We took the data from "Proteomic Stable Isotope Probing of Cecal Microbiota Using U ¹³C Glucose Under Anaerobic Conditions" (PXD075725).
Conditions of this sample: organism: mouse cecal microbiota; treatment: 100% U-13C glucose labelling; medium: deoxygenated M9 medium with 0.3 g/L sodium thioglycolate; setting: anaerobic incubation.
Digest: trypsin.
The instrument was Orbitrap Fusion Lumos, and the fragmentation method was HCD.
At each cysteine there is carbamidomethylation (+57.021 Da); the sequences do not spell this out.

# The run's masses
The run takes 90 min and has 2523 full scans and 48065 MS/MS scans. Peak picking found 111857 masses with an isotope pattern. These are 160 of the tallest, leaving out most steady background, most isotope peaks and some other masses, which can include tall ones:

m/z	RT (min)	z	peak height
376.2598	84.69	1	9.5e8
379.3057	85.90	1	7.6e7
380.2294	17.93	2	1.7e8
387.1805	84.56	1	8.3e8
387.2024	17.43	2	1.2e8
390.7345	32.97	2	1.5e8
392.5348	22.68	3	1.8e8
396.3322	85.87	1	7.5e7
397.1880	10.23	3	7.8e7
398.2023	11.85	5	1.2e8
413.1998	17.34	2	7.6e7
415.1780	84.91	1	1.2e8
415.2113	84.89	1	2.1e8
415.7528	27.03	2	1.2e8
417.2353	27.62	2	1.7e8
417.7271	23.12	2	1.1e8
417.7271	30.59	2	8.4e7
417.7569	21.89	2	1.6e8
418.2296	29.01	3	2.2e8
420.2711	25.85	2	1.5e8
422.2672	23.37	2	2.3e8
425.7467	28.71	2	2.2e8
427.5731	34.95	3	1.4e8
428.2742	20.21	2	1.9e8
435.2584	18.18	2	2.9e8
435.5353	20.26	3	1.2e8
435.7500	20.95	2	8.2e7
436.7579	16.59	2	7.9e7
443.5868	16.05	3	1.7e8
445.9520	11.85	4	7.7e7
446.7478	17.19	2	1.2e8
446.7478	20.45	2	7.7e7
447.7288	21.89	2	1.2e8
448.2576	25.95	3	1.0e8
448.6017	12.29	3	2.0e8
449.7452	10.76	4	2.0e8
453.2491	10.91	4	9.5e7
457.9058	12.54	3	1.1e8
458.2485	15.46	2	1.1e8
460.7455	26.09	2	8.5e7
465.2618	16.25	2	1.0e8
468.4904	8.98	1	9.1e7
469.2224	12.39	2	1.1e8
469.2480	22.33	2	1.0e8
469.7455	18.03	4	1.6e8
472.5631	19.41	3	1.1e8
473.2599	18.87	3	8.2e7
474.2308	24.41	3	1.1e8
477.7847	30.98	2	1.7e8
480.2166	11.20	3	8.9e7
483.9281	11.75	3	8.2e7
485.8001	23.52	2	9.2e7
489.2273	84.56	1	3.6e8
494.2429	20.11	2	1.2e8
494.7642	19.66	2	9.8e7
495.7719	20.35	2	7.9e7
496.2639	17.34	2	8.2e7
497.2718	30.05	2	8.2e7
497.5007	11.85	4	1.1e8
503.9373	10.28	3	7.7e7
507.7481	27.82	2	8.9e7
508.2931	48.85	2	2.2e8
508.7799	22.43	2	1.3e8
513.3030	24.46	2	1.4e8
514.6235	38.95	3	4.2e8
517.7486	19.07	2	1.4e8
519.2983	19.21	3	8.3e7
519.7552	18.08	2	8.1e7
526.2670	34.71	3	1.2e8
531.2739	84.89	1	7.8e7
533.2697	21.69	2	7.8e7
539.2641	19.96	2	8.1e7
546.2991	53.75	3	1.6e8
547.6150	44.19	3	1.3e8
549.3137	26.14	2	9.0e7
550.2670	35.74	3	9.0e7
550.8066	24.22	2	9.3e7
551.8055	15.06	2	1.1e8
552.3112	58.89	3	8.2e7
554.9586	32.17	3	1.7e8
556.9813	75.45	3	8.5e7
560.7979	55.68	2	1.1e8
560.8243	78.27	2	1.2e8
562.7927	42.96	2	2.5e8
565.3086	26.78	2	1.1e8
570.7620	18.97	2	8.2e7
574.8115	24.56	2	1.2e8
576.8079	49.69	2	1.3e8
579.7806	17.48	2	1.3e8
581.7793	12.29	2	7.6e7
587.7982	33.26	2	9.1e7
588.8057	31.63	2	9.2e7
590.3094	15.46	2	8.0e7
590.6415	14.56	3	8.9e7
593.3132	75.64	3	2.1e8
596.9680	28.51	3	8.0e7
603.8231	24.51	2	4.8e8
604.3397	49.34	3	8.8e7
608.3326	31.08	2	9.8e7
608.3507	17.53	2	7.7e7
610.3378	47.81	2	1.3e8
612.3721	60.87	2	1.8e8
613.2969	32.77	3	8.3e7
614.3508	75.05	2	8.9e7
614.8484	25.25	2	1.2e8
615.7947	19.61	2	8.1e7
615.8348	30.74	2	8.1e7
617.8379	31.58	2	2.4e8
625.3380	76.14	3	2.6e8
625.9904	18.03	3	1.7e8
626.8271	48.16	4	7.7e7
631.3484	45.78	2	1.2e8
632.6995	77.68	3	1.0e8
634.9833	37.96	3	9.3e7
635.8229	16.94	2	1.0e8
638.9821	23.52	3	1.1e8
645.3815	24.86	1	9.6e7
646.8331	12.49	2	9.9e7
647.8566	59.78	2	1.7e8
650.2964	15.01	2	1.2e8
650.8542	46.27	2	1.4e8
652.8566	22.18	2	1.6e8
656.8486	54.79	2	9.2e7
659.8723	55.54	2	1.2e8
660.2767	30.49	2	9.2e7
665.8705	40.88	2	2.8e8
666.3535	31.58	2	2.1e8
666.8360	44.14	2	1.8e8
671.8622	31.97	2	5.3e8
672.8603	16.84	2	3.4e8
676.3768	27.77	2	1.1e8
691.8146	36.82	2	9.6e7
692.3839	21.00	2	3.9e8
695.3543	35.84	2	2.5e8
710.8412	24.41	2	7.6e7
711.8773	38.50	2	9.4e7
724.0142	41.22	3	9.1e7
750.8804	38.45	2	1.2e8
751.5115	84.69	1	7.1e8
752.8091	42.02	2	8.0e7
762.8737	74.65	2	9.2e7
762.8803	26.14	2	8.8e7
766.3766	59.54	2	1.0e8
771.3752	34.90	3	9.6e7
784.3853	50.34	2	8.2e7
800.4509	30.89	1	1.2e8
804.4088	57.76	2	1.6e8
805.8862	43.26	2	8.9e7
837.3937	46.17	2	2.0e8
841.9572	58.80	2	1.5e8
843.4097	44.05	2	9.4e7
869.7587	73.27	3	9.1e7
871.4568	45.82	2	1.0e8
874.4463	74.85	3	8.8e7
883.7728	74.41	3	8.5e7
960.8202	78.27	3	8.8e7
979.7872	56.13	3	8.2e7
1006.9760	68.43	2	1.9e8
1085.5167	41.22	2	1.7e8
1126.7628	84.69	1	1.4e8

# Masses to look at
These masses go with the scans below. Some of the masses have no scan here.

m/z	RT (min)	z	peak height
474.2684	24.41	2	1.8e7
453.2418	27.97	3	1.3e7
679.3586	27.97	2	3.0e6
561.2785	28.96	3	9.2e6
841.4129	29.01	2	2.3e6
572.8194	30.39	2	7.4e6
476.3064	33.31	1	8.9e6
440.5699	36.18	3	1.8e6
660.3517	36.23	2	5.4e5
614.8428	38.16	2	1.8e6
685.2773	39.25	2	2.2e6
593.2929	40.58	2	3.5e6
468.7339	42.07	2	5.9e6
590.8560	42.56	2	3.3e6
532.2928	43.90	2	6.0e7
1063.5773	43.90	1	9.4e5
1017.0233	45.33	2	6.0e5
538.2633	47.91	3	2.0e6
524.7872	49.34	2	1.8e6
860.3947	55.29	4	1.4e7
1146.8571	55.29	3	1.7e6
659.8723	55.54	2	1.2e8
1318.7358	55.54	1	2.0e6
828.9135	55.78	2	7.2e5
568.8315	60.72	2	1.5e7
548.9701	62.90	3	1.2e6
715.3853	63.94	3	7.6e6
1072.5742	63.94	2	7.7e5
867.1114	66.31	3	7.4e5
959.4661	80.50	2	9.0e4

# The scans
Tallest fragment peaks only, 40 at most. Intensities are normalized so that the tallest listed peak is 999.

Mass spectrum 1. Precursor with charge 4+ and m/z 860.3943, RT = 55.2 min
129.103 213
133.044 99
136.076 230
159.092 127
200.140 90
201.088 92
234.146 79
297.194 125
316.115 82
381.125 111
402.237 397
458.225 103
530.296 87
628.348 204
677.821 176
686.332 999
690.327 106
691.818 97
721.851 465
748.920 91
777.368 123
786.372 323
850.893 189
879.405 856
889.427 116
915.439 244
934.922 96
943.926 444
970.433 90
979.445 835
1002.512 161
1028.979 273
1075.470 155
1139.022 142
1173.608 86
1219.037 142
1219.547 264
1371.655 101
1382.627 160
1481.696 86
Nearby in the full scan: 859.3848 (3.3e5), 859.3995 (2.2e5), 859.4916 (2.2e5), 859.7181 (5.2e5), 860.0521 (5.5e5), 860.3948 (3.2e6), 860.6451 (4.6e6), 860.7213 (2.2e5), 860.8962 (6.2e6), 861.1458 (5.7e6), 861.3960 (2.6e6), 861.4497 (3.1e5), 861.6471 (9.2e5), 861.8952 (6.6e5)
Ions assigned: 129.103 y1-H2O, 133.044 immonium C(cam), 136.076 immonium Y, 159.092 immonium W, 200.140 b2, 201.088 internal AE, 234.146 y2, 297.194 internal PAK, 316.115 internal EGE, 381.125 internal CGY, 402.237 y4, 458.225 y9^2+, 530.296 y6, 628.348 b5, 677.821 y13-NH3^2+, 686.332 y13^2+, 690.327 y7, 691.818 b11^2+, 721.851 y14^2+, 777.368 y15-H2O^2+, 786.372 y15^2+, 850.893 y16^2+, 879.405 y17^2+, 889.427 b7, 915.439 y9, 934.922 y18-H2O^2+, 943.926 y18^2+, 970.433 b25^3+, 979.445 y19^2+, 1002.512 b8, 1028.979 y20^2+, 1075.470 y10, 1139.022 y22^2+, 1219.037 y23^2+, 1219.547 y23^2+ M+1, 1371.655 y13, 1382.627 b11, 1481.696 b12
Candidate: AKEWICTICGYVAEGEEAPAKCPQCGAPASK
Conf.: secure, 99%
Not ruled out: none in contention

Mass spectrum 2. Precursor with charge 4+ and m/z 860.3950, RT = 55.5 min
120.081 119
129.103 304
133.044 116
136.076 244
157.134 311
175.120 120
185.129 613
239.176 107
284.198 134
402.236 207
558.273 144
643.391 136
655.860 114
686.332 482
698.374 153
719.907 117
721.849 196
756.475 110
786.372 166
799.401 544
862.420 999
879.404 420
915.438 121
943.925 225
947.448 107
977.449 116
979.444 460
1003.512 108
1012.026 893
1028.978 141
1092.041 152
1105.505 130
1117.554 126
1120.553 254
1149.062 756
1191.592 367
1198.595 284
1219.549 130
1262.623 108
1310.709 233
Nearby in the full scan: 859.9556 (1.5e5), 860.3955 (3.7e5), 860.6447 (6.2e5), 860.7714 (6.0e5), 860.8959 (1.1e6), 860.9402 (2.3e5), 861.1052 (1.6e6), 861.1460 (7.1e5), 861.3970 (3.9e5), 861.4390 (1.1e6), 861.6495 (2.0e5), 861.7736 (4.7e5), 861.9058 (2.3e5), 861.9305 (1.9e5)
The same precursor as scan 1 and at about the same time. The peaks in common include scan 1's y9, y13^2+, y14^2+, y15^2+, y17^2+, y18^2+, y19^2+ and y20^2+.
Ions assigned: 129.103 y1-H2O, 133.044 immonium C(cam), 136.076 immonium Y, 402.236 y4, 686.332 y13^2+, 721.849 y14^2+, 786.372 y15^2+, 879.404 y17^2+, 915.438 y9, 943.925 y18^2+, 979.444 y19^2+, 1028.978 y20^2+
Candidate: AKEWICTICGYVAEGEEAPAKCPQCGAPASK
Conf.: probable, 90%
Not ruled out: none in contention
Another precursor seems to contribute: IAVGGCPNNCVKPDLNDLGIIGQR (3+, m/z 860.77): 175.120 y1, 185.129 b2, 284.198 b3, 558.273 b6, 643.391 y6, 756.475 y7, 1310.709 y12

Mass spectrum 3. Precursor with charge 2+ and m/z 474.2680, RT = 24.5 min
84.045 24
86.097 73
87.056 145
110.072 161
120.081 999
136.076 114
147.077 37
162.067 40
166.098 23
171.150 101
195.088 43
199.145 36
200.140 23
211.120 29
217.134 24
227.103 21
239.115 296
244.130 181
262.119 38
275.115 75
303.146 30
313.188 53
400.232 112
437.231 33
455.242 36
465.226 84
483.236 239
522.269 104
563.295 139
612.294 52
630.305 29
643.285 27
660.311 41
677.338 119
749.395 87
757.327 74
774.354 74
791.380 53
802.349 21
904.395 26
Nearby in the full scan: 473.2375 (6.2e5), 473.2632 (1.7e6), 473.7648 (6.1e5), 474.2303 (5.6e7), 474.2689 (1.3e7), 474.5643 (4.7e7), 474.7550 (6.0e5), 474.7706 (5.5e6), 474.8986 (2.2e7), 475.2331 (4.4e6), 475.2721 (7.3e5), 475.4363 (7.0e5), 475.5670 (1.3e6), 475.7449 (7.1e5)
Ions assigned: 86.097 immonium L/I, 87.056 immonium N, 136.076 immonium Y, 171.150 a2, 199.145 b2, 313.188 b3, 522.269 y4, 749.395 y6
Candidate: VVNIPSYR
Conf.: outside chance, 25%
Not ruled out: none in contention

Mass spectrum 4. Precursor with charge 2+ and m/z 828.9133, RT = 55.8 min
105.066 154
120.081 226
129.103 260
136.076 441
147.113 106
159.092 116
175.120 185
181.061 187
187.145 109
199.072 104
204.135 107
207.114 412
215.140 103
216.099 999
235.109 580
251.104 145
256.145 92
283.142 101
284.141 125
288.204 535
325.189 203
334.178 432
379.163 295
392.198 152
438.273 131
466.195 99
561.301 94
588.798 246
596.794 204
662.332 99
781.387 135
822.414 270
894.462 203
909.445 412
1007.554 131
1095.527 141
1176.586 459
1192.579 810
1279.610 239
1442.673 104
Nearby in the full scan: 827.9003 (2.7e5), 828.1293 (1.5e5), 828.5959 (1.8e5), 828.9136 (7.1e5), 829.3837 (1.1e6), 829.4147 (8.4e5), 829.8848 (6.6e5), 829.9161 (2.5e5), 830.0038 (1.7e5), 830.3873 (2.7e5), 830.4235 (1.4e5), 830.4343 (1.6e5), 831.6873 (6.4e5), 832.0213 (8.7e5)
Ions assigned: 120.081 immonium F, 129.103 y1-H2O, 136.076 immonium Y, 147.113 y1, 204.135 y2, 207.114 a2, 235.109 b2, 283.142 internal PGQ, 334.178 b3, 392.198 y4, 588.798 y12^2+, 662.332 y13^2+, 894.462 y9, 1176.586 y12
Candidate: AYVFPGQGAQFVGMGK
Conf.: probable, 90%
Not ruled out: none in contention
Another precursor seems to contribute: SQYSPWSGGFGTDLR (2+, m/z 829.38): 175.120 y1, 216.099 b2, 288.204 y2, 379.163 b3, 466.195 b4, 561.301 y5, 822.414 y8, 909.445 y9, 1095.527 y10, 1192.579 y11, 1279.610 y12, 1442.673 y13

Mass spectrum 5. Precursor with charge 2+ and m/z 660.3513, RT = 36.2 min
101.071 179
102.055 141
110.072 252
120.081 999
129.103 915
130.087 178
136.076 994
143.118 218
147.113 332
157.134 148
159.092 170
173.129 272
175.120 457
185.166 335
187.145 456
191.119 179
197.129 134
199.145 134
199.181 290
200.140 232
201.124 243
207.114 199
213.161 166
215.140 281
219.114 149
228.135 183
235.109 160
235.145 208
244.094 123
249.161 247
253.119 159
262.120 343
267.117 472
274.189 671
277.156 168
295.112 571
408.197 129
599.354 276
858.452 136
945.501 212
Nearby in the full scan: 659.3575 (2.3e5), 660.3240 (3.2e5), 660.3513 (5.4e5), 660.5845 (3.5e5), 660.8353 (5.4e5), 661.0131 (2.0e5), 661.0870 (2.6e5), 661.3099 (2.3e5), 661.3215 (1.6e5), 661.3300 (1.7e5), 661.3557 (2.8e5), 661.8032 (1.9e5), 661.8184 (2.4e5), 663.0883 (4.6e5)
Ions assigned: 102.055 immonium E, 120.081 immonium F, 175.120 y1, 262.120 b2, 274.189 y2, 945.501 y8
Candidate: FNIGEKLEDVR
Conf.: probable, 90%
Not ruled out: none in contention

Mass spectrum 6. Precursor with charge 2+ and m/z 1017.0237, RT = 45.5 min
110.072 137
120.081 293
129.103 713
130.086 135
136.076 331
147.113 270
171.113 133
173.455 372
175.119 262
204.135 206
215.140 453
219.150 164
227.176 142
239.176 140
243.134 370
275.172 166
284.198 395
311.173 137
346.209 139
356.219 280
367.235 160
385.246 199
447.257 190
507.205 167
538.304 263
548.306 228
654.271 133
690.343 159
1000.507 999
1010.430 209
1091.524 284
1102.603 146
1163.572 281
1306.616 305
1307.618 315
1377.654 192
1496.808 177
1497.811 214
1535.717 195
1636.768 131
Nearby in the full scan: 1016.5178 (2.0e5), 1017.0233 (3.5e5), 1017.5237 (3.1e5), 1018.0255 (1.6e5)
Ions assigned: 129.103 y1-H2O, 130.086 y1-NH3, 136.076 immonium Y, 147.113 y1, 204.135 y2, 215.140 a2, 243.134 b2, 275.172 y3, 284.198 internal LLG, 311.173 internal PNV, 346.209 y4, 356.219 b3, 385.246 internal LLGT, 447.257 y5, 690.343 y7, 1000.507 y10, 1163.572 y11
Candidate: EILLGTNQYPNVNETAAGK at M+1
Conf.: secure, 99%
Not ruled out: none in contention

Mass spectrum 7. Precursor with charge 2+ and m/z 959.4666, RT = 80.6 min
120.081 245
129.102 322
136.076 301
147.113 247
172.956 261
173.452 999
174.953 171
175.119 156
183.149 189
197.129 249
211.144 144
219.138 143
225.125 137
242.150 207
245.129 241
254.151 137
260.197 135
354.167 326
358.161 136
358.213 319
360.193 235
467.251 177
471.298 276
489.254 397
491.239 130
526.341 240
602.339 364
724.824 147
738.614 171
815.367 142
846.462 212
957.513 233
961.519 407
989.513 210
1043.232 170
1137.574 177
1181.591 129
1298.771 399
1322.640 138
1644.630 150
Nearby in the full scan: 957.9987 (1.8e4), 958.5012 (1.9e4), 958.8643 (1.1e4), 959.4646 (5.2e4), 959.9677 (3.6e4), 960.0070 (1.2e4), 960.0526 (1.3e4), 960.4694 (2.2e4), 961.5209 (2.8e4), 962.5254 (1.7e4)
Ions assigned: none
Candidate: unidentified

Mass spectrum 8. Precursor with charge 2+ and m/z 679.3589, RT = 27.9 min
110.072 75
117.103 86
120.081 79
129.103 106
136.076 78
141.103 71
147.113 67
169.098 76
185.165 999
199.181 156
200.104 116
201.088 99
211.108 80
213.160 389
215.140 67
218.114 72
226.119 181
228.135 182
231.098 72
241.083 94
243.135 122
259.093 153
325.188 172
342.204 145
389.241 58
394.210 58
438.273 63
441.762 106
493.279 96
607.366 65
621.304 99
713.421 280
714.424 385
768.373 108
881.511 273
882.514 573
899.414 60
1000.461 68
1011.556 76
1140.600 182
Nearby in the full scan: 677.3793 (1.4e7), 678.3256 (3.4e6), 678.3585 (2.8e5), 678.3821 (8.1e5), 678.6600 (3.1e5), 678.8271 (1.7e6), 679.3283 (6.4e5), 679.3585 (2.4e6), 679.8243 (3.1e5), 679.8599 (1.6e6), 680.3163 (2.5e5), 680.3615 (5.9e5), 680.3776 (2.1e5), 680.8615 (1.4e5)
Ions assigned: 110.072 immonium H, 120.081 immonium F, 199.181 a2, 200.104 y2-H2O, 201.088 y2-NH3, 218.114 y2, 1140.600 b10
Candidate: IIGDHTDKFIQA
Conf.: outside chance, 25%
Not ruled out: none in contention

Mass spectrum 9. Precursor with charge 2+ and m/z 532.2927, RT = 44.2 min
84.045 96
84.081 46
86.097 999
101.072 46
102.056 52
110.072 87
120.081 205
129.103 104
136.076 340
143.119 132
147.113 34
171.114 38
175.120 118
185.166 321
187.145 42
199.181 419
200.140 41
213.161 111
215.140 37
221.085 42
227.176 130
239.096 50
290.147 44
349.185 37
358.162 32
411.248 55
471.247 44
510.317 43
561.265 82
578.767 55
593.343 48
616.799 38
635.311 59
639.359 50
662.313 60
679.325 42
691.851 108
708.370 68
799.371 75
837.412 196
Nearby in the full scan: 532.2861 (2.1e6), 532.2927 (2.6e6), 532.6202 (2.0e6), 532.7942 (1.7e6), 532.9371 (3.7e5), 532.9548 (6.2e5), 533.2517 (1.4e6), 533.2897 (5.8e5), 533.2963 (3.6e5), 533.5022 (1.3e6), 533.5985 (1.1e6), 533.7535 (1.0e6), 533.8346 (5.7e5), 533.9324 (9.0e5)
Ions assigned: 84.045 immonium E-H2O, 86.097 immonium L/I, 102.056 immonium E, 120.081 immonium F, 175.120 y1, 199.181 a2, 227.176 b2, 358.162 internal IED, 471.247 b4, 593.343 y5, 708.370 y6, 837.412 y7
Candidate: LIEDASFLR
Conf.: secure, 99%
Not ruled out: none in contention
Another precursor seems to contribute: VILIDEIHTPDSSR (3+, m/z 532.29): 213.161 b2, 349.185 y3, 561.265 y5, 662.313 y6, 799.371 y7

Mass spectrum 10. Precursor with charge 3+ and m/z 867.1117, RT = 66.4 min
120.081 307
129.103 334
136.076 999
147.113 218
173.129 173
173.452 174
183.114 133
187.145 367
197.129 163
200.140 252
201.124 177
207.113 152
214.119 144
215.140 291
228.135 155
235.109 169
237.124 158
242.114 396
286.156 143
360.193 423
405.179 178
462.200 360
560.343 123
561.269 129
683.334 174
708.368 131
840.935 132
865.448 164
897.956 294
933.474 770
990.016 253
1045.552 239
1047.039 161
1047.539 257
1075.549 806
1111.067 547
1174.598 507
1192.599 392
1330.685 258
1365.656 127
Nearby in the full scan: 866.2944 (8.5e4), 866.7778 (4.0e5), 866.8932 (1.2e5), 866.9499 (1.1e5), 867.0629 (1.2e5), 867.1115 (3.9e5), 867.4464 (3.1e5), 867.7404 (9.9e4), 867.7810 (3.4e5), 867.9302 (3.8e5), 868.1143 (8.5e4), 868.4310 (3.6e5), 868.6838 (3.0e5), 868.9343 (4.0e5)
Ions assigned: 120.081 immonium F, 129.103 y1-H2O, 136.076 immonium Y, 147.113 y1, 187.145 a2, 197.129 y3^2+, 200.140 internal NL-CO, 207.113 internal YA-CO, 215.140 b2, 228.135 internal NL, 235.109 internal YA, 360.193 b3-H2O, 840.935 y14^2+, 897.956 y15^2+, 933.474 y16^2+, 990.016 y17^2+, 1047.039 y18^2+, 1047.539 y18^2+ M+1, 1075.549 y19^2+, 1111.067 y20^2+, 1192.599 y21^2+
Candidate: LTYAGNLANLEDIEGRPNYTFVK at M+1
Conf.: probable, 90%
Not ruled out: none in contention

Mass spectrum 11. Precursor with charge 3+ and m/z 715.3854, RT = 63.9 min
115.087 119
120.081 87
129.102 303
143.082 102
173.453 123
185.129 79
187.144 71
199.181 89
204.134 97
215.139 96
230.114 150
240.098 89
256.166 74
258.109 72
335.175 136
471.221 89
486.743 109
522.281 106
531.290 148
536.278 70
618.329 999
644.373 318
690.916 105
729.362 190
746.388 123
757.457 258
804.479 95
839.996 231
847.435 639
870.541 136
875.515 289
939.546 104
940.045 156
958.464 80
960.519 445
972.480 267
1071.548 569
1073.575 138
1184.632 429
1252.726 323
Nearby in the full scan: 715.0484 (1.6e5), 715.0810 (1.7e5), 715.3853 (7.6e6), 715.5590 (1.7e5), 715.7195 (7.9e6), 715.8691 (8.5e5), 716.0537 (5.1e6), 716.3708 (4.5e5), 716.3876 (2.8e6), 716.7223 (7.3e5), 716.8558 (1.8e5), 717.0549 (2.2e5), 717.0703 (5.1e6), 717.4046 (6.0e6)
Ions assigned: 129.102 y1-H2O, 187.144 internal IT-CO, 204.134 y2, 215.139 internal IT, 230.114 internal TQ, 335.175 y3, 486.743 b9^2+, 536.278 b10^2+, 618.329 y6, 729.362 y7-NH3, 746.388 y7, 847.435 y8, 960.519 y9, 972.480 b9, 1071.548 b10, 1184.632 b11
Candidate: IKGGWTDVDVIITQPSVMGK
Conf.: probable, 90%
Not ruled out: none in contention

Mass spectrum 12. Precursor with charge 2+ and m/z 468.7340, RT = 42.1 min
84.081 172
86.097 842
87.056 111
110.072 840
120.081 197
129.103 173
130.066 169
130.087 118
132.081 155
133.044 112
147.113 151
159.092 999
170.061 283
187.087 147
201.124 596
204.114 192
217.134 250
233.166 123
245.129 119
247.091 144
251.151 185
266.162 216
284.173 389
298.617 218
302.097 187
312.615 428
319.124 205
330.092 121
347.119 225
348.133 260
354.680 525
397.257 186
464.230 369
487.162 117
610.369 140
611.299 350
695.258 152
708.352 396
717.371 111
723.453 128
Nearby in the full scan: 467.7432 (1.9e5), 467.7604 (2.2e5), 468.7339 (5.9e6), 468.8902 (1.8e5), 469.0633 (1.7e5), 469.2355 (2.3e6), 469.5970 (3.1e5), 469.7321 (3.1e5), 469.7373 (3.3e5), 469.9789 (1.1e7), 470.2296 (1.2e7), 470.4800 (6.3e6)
Ions assigned: 86.097 immonium L/I, 120.081 immonium F, 201.124 a2, 245.129 y2-NH3, 354.680 y6^2+, 464.230 y4, 611.299 y5, 708.352 y6
Candidate: DLPFAMSR
Conf.: favoured, 70%
Not ruled out: none in contention

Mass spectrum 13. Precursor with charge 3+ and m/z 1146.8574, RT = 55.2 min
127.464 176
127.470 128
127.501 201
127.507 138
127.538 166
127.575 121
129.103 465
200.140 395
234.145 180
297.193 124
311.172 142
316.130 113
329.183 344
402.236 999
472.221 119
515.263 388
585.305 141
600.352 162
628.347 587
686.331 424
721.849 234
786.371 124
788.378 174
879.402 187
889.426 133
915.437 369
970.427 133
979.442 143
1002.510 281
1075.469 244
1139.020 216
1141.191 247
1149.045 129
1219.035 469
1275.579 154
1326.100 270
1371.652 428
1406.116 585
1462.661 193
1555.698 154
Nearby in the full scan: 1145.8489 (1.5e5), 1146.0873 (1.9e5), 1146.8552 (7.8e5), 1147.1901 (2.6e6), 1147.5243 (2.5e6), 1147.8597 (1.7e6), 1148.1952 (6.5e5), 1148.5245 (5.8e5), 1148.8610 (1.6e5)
The same neutral mass as scan 2, at another charge and at about the same time. The peaks in common include scan 2's y4, y9, y13^2+, y14^2+, y15^2+, y17^2+ and y19^2+.
Ions assigned: 129.103 y1-H2O, 200.140 b2, 234.145 y2, 297.193 internal PAK, 311.172 b3-H2O, 316.130 internal EW, 329.183 b3, 402.236 y4, 515.263 b4, 600.352 a5, 628.347 b5, 686.331 y13^2+, 721.849 y14^2+, 786.371 y15^2+, 788.378 b6, 879.402 y17^2+, 889.426 b7, 915.437 y9, 979.442 y19^2+, 1002.510 b8, 1075.469 y10, 1139.020 y22^2+, 1141.191 precursor-NH3^3+, 1219.035 y23^2+, 1275.579 y24^2+, 1326.100 y25^2+, 1371.652 y13, 1406.116 y26^2+, 1462.661 y27^2+, 1555.698 y28^2+
Candidate: AKEWICTICGYVAEGEEAPAKCPQCGAPASK
Conf.: secure, 99%
Not ruled out: none in contention

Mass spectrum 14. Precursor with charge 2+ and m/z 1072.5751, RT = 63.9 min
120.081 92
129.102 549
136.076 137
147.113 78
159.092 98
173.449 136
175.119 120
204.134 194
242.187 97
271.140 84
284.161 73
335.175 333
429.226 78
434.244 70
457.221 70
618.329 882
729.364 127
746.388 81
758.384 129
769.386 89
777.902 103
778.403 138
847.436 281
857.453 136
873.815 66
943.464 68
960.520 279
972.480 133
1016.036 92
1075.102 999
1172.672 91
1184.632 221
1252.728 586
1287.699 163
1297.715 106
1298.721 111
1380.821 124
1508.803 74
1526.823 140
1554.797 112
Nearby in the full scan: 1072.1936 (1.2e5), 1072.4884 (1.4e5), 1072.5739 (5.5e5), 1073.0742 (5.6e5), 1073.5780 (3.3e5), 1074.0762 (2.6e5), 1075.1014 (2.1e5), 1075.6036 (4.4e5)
The same neutral mass as scan 11, in a different charge state and at about the same time. The peaks in common include scan 11's b9, b11, y2, y3, y6, y7, y8 and y9.
Ions assigned: 129.102 y1-H2O, 147.113 y1, 159.092 immonium W, 204.134 y2, 242.187 b2, 284.161 internal PSV, 335.175 y3, 429.226 internal KGGW, 434.244 y4, 618.329 y6, 729.364 y7-NH3, 746.388 y7, 758.384 b7, 847.436 y8, 857.453 b8, 960.520 y9, 972.480 b9, 1016.036 y19^2+, 1172.672 y11, 1184.632 b11, 1287.699 y12, 1297.715 b12, 1298.721 b12 M+1, 1508.803 b14-H2O, 1526.823 b14
Candidate: IKGGWTDVDVIITQPSVMGK
Conf.: secure, 99%
Not ruled out: none in contention

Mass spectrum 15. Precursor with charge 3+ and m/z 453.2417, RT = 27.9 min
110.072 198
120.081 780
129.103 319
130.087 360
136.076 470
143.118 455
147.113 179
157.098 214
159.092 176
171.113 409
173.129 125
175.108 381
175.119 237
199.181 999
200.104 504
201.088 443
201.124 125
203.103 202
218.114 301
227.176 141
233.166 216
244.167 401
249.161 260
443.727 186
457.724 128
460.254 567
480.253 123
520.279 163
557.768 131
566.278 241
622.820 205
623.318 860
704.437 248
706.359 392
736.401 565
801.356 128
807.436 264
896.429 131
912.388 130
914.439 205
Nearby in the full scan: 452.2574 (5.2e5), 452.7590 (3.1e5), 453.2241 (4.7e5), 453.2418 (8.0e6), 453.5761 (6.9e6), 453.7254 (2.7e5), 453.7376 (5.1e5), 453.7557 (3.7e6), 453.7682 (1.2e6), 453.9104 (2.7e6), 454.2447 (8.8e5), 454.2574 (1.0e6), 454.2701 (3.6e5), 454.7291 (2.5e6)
Ions assigned: 110.072 immonium H, 120.081 immonium F, 199.181 a2, 200.104 y2-H2O, 201.088 y2-NH3, 218.114 y2, 227.176 b2, 460.254 y4-H2O, 480.253 y8^2+, 557.768 y10-NH3^2+, 566.278 y10^2+, 622.820 y11^2+
Candidate: IIGDHTDKFIQA
Conf.: probable, 90%
Not ruled out: none in contention

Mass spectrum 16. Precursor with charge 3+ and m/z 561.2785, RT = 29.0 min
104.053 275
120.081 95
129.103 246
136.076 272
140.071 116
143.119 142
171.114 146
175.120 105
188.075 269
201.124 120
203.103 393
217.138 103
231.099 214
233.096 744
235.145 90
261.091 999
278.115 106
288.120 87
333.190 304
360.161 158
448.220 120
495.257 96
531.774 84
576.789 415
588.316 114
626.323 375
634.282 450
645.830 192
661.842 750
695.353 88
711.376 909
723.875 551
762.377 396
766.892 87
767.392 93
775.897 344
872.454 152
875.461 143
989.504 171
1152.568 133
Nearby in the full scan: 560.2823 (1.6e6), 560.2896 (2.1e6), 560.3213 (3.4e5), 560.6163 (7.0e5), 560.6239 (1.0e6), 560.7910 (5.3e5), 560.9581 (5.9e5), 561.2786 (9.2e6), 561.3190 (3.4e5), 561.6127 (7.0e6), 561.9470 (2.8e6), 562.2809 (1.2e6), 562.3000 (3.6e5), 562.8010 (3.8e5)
Ions assigned: 104.053 immonium M, 136.076 immonium Y, 143.119 internal VA-CO, 171.114 internal VA, 175.120 y1, 233.096 a2, 261.091 b2, 278.115 internal YN, 333.190 y3, 360.161 b3, 448.220 y4, 495.257 y9^2+, 576.789 y10^2+, 626.323 y11^2+, 634.282 y6, 661.842 y12^2+, 711.376 y13^2+, 762.377 y7, 766.892 y14-H2O^2+, 767.392 y14-H2O^2+ M+1, 775.897 y14^2+, 875.461 y8, 989.504 y9, 1152.568 y10
Candidate: MEVAVYNIKGEDTGR
Conf.: secure, 99%
Not ruled out: none in contention

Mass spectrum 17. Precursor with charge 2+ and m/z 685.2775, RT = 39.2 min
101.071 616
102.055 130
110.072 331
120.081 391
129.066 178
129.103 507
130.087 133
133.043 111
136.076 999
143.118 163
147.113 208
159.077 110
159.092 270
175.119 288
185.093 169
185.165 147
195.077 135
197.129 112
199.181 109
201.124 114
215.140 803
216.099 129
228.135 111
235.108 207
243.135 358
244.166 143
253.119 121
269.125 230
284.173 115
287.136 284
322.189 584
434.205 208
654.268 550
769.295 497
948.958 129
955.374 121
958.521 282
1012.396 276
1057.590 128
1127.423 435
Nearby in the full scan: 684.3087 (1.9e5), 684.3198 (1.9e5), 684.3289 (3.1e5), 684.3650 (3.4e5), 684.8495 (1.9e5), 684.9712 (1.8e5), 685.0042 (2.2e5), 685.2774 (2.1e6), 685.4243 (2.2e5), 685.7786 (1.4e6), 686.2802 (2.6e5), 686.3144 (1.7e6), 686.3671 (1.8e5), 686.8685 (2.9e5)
Ions assigned: 102.055 immonium E, 120.081 immonium F, 133.043 immonium C(cam), 159.092 immonium W, 175.119 y1, 215.140 a2, 243.135 b2, 322.189 y2, 654.268 y5, 769.295 y6, 955.374 y7, 1012.396 y8, 1127.423 y9
Candidate: IEDGWDGCDFR
Conf.: secure, 99%
Not ruled out: none in contention

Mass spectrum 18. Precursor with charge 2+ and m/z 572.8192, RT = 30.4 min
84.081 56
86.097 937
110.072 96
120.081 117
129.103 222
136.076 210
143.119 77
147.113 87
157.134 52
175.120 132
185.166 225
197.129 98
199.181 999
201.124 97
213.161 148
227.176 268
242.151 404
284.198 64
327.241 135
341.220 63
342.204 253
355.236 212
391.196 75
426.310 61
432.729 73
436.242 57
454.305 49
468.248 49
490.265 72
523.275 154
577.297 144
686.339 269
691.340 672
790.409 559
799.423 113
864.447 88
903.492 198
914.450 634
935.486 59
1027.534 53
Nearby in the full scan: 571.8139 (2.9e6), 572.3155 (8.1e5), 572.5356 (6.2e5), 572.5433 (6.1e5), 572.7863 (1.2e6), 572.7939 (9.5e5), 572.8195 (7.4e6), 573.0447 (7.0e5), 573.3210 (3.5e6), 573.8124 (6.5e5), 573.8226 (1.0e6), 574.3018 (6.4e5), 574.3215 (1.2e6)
Ions assigned: 86.097 immonium L/I, 175.120 y1, 185.166 internal LV-CO, 199.181 internal LL-CO, 201.124 internal VT, 213.161 internal LV, 227.176 internal LL, 242.151 b3, 284.198 internal GLL, 327.241 a4, 355.236 b4, 391.196 y3, 426.310 a5, 454.305 b5, 490.265 y4, 577.297 y5, 691.340 y6, 790.409 y7, 903.492 y8
Candidate: AGLLVNSVTDR
Conf.: secure, 99%
Not ruled out: none in contention

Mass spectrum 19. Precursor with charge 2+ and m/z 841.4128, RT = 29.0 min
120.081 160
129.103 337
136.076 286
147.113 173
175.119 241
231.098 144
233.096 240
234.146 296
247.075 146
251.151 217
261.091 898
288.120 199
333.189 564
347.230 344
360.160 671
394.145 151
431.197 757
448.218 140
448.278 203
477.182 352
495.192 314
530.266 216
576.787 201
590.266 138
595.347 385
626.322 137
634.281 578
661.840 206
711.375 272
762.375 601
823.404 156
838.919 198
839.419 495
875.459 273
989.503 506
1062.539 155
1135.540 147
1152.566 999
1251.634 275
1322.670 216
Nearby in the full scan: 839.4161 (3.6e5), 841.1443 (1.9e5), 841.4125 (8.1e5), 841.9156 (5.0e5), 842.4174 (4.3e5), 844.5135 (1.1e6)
The same neutral mass as scan 16, in a different charge state and at about the same time. The peaks in common include scan 16's y7, y8, y9, y10, y10^2+, y11^2+, y12^2+ and y13^2+.
Ions assigned: 136.076 immonium Y, 175.119 y1, 233.096 a2, 261.091 b2, 333.189 y3, 360.160 b3, 431.197 b4, 448.218 y4, 530.266 b5, 576.787 y10^2+, 626.322 y11^2+, 634.281 y6, 661.840 y12^2+, 711.375 y13^2+, 762.375 y7, 875.459 y8, 989.503 y9, 1135.540 y10-NH3, 1152.566 y10, 1251.634 y11, 1322.670 y12
Candidate: MEVAVYNIKGEDTGR
Conf.: secure, 99%
Not ruled out: none in contention

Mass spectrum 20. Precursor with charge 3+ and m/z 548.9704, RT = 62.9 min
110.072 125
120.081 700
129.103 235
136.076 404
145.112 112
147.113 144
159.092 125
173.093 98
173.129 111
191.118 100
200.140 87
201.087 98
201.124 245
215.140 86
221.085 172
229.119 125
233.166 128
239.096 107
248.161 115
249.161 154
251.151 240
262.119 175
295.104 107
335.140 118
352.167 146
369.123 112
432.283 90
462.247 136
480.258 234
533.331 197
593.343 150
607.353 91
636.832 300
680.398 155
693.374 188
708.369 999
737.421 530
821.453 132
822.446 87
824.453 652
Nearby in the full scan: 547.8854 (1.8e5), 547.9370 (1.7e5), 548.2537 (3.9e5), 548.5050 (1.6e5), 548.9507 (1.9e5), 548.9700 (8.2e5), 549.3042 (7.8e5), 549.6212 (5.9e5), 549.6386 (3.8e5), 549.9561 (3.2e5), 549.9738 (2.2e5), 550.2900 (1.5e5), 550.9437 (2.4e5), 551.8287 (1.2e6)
Ions assigned: 110.072 immonium H, 120.081 immonium F, 129.103 y1-H2O, 147.113 y1, 173.093 internal TA, 173.129 internal LS-CO, 201.124 internal LS, 215.140 internal TL, 229.119 internal LD, 248.161 y2, 251.151 b2, 432.283 y4, 462.247 b5-H2O, 480.258 b5, 533.331 y5, 593.343 b6, 680.398 y6, 708.369 b7, 737.421 y7, 821.453 b8, 824.453 y8
Candidate: HLAGTLDLSGFTALTK
Conf.: secure, 99%
Not ruled out: none in contention

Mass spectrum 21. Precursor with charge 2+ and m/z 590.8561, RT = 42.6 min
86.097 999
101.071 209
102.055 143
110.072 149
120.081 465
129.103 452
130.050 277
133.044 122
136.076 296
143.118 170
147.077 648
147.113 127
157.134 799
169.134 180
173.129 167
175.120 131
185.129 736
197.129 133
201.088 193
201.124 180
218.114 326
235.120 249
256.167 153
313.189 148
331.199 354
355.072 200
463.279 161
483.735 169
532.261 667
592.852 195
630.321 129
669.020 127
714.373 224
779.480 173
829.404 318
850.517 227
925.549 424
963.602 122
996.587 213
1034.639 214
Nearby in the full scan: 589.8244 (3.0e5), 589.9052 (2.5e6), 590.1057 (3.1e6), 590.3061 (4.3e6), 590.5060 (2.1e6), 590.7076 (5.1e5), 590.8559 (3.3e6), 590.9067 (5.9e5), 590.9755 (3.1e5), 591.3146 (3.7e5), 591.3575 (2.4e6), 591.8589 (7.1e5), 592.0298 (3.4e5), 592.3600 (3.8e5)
Ions assigned: 86.097 immonium L/I, 101.071 immonium Q, 102.055 immonium E, 130.050 y1-NH3, 147.077 y1, 157.134 a2, 185.129 b2, 201.088 y2-NH3, 218.114 y2, 256.167 b3, 313.189 y3-H2O, 331.199 y3, 463.279 y8^2+, 850.517 b8, 925.549 y8, 963.602 b9, 996.587 y9, 1034.639 b10
Candidate: IAAPIRVELAQ
Conf.: secure, 99%
Not ruled out: none in contention

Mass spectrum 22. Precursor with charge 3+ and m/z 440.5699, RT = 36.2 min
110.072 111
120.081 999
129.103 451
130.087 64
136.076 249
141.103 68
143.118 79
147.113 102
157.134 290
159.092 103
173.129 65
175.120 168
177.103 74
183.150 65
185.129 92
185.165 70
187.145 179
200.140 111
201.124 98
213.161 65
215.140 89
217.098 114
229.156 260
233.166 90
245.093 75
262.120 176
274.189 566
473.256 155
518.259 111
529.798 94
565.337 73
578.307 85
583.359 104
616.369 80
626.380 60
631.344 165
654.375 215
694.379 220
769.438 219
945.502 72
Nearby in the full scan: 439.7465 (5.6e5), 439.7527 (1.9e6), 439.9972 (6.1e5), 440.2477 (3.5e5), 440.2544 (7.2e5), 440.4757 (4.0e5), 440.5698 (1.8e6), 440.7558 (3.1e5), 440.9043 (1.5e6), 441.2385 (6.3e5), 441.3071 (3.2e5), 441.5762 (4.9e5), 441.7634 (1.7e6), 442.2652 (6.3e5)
The same neutral mass as scan 5, in a different charge state and at about the same time. Shared peaks include scan 5's b2, y1, y2 and y8.
Ions assigned: 120.081 immonium F, 175.120 y1, 245.093 b2-NH3, 262.120 b2, 274.189 y2, 473.256 y8^2+, 518.259 y4, 529.798 y9^2+, 578.307 y10-NH3^2+, 631.344 y5, 945.502 y8
Candidate: FNIGEKLEDVR
Conf.: secure, 99%
Not ruled out: none in contention

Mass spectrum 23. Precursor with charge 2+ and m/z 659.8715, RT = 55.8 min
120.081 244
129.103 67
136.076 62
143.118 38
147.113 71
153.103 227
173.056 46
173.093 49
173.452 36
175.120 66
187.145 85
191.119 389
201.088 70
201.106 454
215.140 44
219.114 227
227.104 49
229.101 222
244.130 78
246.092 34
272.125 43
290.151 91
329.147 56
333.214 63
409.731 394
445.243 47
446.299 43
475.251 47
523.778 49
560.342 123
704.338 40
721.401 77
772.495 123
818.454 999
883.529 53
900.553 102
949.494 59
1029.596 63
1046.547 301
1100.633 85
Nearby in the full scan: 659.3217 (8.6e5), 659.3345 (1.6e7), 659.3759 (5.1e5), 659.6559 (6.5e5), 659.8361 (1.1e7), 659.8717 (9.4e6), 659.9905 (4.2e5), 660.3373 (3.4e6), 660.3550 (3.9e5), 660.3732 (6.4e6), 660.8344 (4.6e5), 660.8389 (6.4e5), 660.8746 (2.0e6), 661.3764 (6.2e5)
Ions assigned: 120.081 immonium F, 129.103 y1-H2O, 147.113 y1, 191.119 a2, 219.114 b2, 290.151 b3, 329.147 internal AEQ, 333.214 y3, 446.299 y4, 560.342 y5, 772.495 y7, 883.529 y8-NH3, 900.553 y8, 1029.596 y9, 1100.633 y10
Candidate: AFAEQLVNLSVK
Conf.: secure, 99%
Not ruled out: none in contention

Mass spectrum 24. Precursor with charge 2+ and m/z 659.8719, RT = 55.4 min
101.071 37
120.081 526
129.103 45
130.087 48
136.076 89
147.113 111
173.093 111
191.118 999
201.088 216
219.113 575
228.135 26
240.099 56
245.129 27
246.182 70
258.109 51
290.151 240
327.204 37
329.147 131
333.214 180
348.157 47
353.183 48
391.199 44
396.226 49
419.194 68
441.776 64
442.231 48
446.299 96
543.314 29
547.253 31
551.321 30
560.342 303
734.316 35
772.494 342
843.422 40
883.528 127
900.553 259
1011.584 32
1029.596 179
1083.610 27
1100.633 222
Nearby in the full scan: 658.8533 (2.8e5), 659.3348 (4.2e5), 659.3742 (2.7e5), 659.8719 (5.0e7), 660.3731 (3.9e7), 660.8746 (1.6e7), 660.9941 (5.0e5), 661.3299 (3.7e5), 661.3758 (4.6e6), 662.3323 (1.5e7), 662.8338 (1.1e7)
The same precursor as scan 23 and at about the same time. Shared peaks include that scan's y1, y3, y4, y5, y7, y8, y9 and y10.
Ions assigned: 101.071 immonium Q, 120.081 immonium F, 129.103 y1-H2O, 130.087 y1-NH3, 147.113 y1, 173.093 internal AE-CO, 191.118 a2, 201.088 internal AE, 219.113 b2, 228.135 internal NL, 240.099 internal EQ-H2O, 246.182 y2, 258.109 internal EQ, 290.151 b3, 327.204 internal LVN, 329.147 internal AEQ, 333.214 y3, 348.157 internal FAE, 391.199 a4, 419.194 b4, 441.776 y8-H2O^2+, 442.231 internal AEQL, 446.299 y4, 543.314 y5-NH3, 547.253 b5, 560.342 y5, 772.494 y7, 883.528 y8-NH3, 900.553 y8, 1011.584 y9-H2O, 1029.596 y9, 1083.610 y10-NH3, 1100.633 y10
Candidate: AFAEQLVNLSVK
Conf.: secure, 99%
Not ruled out: none in contention

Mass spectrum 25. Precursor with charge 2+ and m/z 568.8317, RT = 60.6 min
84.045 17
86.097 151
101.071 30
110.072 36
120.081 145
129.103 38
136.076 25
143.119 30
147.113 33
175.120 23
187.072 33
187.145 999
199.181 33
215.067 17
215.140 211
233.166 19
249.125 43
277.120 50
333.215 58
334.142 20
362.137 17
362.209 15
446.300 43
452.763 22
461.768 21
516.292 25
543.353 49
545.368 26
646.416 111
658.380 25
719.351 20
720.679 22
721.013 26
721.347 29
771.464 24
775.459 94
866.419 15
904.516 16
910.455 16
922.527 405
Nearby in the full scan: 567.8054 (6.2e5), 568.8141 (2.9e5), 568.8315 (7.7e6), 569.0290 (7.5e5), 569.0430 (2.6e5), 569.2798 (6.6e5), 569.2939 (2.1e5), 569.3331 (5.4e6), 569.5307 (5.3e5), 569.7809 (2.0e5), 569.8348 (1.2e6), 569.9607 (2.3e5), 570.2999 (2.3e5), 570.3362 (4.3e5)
Ions assigned: 84.045 immonium E-H2O, 86.097 immonium L/I, 120.081 immonium F, 129.103 y1-H2O, 147.113 y1, 187.145 a2, 215.140 b2, 249.125 internal FE-CO, 277.120 internal FE, 333.215 y3, 362.209 b3, 446.300 y4, 452.763 y8-H2O^2+, 461.768 y8^2+, 545.368 y5, 646.416 y6, 775.459 y7, 904.516 y8-H2O, 922.527 y8
Candidate: TIFETVLSVK
Conf.: secure, 99%
Not ruled out: none in contention

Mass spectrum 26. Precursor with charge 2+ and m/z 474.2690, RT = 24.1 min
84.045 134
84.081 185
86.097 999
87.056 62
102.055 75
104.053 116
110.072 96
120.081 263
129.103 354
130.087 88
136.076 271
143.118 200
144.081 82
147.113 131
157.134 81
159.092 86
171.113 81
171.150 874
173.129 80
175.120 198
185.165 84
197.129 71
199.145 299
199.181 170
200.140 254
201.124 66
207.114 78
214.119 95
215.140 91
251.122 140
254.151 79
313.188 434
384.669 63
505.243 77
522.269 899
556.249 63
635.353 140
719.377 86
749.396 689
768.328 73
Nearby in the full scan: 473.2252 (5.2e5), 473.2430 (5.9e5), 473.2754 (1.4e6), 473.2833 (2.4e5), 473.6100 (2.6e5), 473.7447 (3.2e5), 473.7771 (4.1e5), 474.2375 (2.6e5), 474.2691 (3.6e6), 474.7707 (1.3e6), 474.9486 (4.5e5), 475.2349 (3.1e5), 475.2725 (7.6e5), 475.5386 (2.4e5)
Ions assigned: 86.097 immonium L/I, 87.056 immonium N, 136.076 immonium Y, 171.150 a2, 175.120 y1, 199.145 b2, 214.119 internal VN, 313.188 b3, 505.243 y4-NH3, 522.269 y4, 635.353 y5, 749.396 y6
Candidate: VVNIPSYR
Conf.: favoured, 70%
Not ruled out: none in contention

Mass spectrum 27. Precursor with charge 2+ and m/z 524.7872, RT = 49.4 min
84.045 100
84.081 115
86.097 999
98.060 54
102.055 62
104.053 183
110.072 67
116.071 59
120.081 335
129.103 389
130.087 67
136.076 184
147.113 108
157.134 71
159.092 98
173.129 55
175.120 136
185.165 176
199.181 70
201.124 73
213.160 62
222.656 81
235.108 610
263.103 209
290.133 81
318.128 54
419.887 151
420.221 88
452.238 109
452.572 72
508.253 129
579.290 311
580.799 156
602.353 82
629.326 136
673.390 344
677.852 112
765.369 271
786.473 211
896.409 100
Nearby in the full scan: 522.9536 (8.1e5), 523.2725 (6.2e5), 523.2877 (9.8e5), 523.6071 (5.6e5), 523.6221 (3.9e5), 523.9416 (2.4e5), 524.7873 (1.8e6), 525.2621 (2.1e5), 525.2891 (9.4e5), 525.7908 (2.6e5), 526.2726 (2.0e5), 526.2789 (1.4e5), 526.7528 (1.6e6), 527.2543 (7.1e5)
Ions assigned: 84.045 immonium Q-NH3, 84.081 immonium K-NH3, 86.097 immonium L/I, 120.081 immonium F, 129.103 y1-H2O, 130.087 y1-NH3, 147.113 y1, 185.165 internal VL-CO, 213.160 internal VL, 235.108 a2, 263.103 b2, 602.353 y5, 673.390 y6, 786.473 y7
Candidate: DFIADQVLK
Conf.: secure, 99%
Not ruled out: none in contention

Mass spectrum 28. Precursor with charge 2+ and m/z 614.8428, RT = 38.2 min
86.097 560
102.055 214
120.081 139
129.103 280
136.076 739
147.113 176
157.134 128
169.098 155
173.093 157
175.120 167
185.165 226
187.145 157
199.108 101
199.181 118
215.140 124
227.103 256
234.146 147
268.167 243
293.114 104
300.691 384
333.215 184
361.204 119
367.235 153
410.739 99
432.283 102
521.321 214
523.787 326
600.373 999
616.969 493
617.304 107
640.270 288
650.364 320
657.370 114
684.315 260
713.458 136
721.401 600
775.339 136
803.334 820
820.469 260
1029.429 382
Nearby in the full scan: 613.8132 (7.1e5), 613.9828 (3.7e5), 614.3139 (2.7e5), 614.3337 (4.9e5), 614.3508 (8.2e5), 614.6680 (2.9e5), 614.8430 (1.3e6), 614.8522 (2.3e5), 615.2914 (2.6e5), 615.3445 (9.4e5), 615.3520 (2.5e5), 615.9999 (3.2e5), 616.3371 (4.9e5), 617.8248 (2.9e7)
Ions assigned: 86.097 immonium L/I, 102.055 immonium E, 129.103 y1-H2O, 147.113 y1, 157.134 a2
Candidate: LAQEAELDLVK
Conf.: uncertain, 60%
Not ruled out: none in contention

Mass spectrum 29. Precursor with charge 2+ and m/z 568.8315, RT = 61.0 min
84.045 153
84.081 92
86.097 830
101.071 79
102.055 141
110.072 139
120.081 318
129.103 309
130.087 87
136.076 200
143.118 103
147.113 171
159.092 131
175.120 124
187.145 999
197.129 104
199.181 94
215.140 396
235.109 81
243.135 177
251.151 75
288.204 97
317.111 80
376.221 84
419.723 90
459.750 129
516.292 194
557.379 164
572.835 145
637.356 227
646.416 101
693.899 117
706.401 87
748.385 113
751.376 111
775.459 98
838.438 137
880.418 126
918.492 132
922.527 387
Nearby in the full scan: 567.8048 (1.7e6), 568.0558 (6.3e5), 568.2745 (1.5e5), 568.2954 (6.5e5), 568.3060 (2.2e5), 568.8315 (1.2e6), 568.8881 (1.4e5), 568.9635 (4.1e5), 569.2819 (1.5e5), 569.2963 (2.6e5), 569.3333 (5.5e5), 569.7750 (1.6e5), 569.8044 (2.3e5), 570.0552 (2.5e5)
The same precursor as scan 25 and at about the same time. The peaks in common include that scan's b2, y1, y6, y7 and y8.
Ions assigned: 84.045 immonium E-H2O, 84.081 immonium K-NH3, 86.097 immonium L/I, 102.055 immonium E, 120.081 immonium F, 129.103 y1-H2O, 130.087 y1-NH3, 147.113 y1, 187.145 a2, 197.129 b2-H2O, 215.140 b2, 646.416 y6, 775.459 y7, 922.527 y8
Candidate: TIFETVLSVK
Conf.: probable, 90%
Not ruled out: none in contention

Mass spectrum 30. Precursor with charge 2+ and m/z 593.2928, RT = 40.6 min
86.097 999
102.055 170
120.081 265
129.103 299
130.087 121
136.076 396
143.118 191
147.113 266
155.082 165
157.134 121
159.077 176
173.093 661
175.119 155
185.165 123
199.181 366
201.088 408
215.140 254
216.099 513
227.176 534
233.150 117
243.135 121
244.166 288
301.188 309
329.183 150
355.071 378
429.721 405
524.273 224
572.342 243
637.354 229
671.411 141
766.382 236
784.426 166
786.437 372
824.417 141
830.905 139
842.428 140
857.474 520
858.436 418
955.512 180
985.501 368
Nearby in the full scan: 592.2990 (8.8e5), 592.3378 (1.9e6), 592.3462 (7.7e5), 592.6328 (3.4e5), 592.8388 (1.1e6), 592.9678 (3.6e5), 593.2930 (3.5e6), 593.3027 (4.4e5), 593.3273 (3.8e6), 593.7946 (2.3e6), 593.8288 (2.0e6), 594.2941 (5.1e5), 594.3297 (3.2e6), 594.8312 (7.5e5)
Ions assigned: 86.097 immonium L/I, 102.055 immonium E, 120.081 immonium F, 129.103 y1-H2O, 130.087 y1-NH3, 136.076 immonium Y, 147.113 y1, 173.093 a2, 201.088 b2, 524.273 y4, 637.354 y5, 784.426 y6, 985.501 y8
Candidate: AESNFIDYVK
Conf.: secure, 99%
Not ruled out: none in contention

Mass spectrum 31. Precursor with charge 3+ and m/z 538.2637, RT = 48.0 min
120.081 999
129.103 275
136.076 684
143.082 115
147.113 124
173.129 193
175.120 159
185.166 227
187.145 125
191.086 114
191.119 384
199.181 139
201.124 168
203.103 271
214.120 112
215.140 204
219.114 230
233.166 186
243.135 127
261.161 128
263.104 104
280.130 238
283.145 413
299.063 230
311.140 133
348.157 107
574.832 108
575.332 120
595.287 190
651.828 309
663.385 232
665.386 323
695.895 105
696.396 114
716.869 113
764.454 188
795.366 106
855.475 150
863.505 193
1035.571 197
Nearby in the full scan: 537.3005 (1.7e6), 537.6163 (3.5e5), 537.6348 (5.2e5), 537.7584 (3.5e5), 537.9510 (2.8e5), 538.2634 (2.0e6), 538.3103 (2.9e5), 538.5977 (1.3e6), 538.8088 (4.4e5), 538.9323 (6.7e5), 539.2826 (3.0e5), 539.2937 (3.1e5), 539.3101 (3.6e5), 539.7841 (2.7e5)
Ions assigned: 120.081 immonium F, 136.076 immonium Y, 175.120 y1, 283.145 a2, 311.140 b2, 595.287 y11^2+, 651.828 y12^2+, 795.366 y7
Candidate: YFLSLGHDVAGYDR
Conf.: probable, 90%
Not ruled out: none in contention

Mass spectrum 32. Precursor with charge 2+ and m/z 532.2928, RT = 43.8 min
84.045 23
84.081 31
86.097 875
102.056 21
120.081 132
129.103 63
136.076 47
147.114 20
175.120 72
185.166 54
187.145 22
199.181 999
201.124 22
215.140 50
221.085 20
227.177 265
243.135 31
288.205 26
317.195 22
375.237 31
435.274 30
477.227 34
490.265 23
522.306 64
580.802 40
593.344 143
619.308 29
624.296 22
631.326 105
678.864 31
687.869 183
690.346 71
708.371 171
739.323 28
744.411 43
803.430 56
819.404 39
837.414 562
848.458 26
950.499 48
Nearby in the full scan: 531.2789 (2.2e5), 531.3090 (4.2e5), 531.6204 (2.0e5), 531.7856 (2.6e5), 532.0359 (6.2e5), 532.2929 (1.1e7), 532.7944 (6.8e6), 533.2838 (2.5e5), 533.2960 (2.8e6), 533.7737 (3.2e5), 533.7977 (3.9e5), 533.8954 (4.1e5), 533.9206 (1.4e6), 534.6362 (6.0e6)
The same precursor as scan 9 and at about the same time. Recurring here: scan 9's b2, y1, y5, y6 and y7.
Ions assigned: 84.045 immonium E-H2O, 86.097 immonium L/I, 102.056 immonium E, 120.081 immonium F, 175.120 y1, 199.181 a2, 215.140 internal IE-CO, 227.177 b2, 243.135 internal IE, 288.205 y2, 435.274 y3, 522.306 y4, 593.344 y5, 708.371 y6, 819.404 y7-H2O, 837.414 y7, 950.499 y8
Candidate: LIEDASFLR
Conf.: secure, 99%
Not ruled out: none in contention

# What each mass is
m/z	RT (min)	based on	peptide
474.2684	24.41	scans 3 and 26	VVNIPSYR (uncertain)
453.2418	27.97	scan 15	IIGDHTDKFIQA
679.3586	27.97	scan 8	IIGDHTDKFIQA (only a guess)
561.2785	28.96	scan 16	MEVAVYNIKGEDTGR
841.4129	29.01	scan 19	MEVAVYNIKGEDTGR
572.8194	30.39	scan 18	AGLLVNSVTDR
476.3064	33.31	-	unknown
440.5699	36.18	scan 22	FNIGEKLEDVR
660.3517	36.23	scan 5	FNIGEKLEDVR
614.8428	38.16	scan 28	LAQEAELDLVK (uncertain)
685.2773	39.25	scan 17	IEDGWDGCDFR
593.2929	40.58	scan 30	AESNFIDYVK
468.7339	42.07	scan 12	DLPFAMSR (uncertain)
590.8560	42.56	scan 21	IAAPIRVELAQ
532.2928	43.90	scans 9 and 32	LIEDASFLR
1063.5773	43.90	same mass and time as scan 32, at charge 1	LIEDASFLR
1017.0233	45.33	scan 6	EILLGTNQYPNVNETAAGK at M+1
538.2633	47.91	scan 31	YFLSLGHDVAGYDR
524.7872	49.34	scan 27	DFIADQVLK
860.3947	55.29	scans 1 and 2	AKEWICTICGYVAEGEEAPAKCPQCGAPASK
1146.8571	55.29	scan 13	AKEWICTICGYVAEGEEAPAKCPQCGAPASK
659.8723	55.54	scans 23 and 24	AFAEQLVNLSVK
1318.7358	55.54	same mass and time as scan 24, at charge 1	AFAEQLVNLSVK
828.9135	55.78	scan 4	AYVFPGQGAQFVGMGK
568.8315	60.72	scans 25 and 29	TIFETVLSVK
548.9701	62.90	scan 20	HLAGTLDLSGFTALTK
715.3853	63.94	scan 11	IKGGWTDVDVIITQPSVMGK
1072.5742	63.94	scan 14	IKGGWTDVDVIITQPSVMGK
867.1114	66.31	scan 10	LTYAGNLANLEDIEGRPNYTFVK at M+1
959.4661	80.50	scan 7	unknown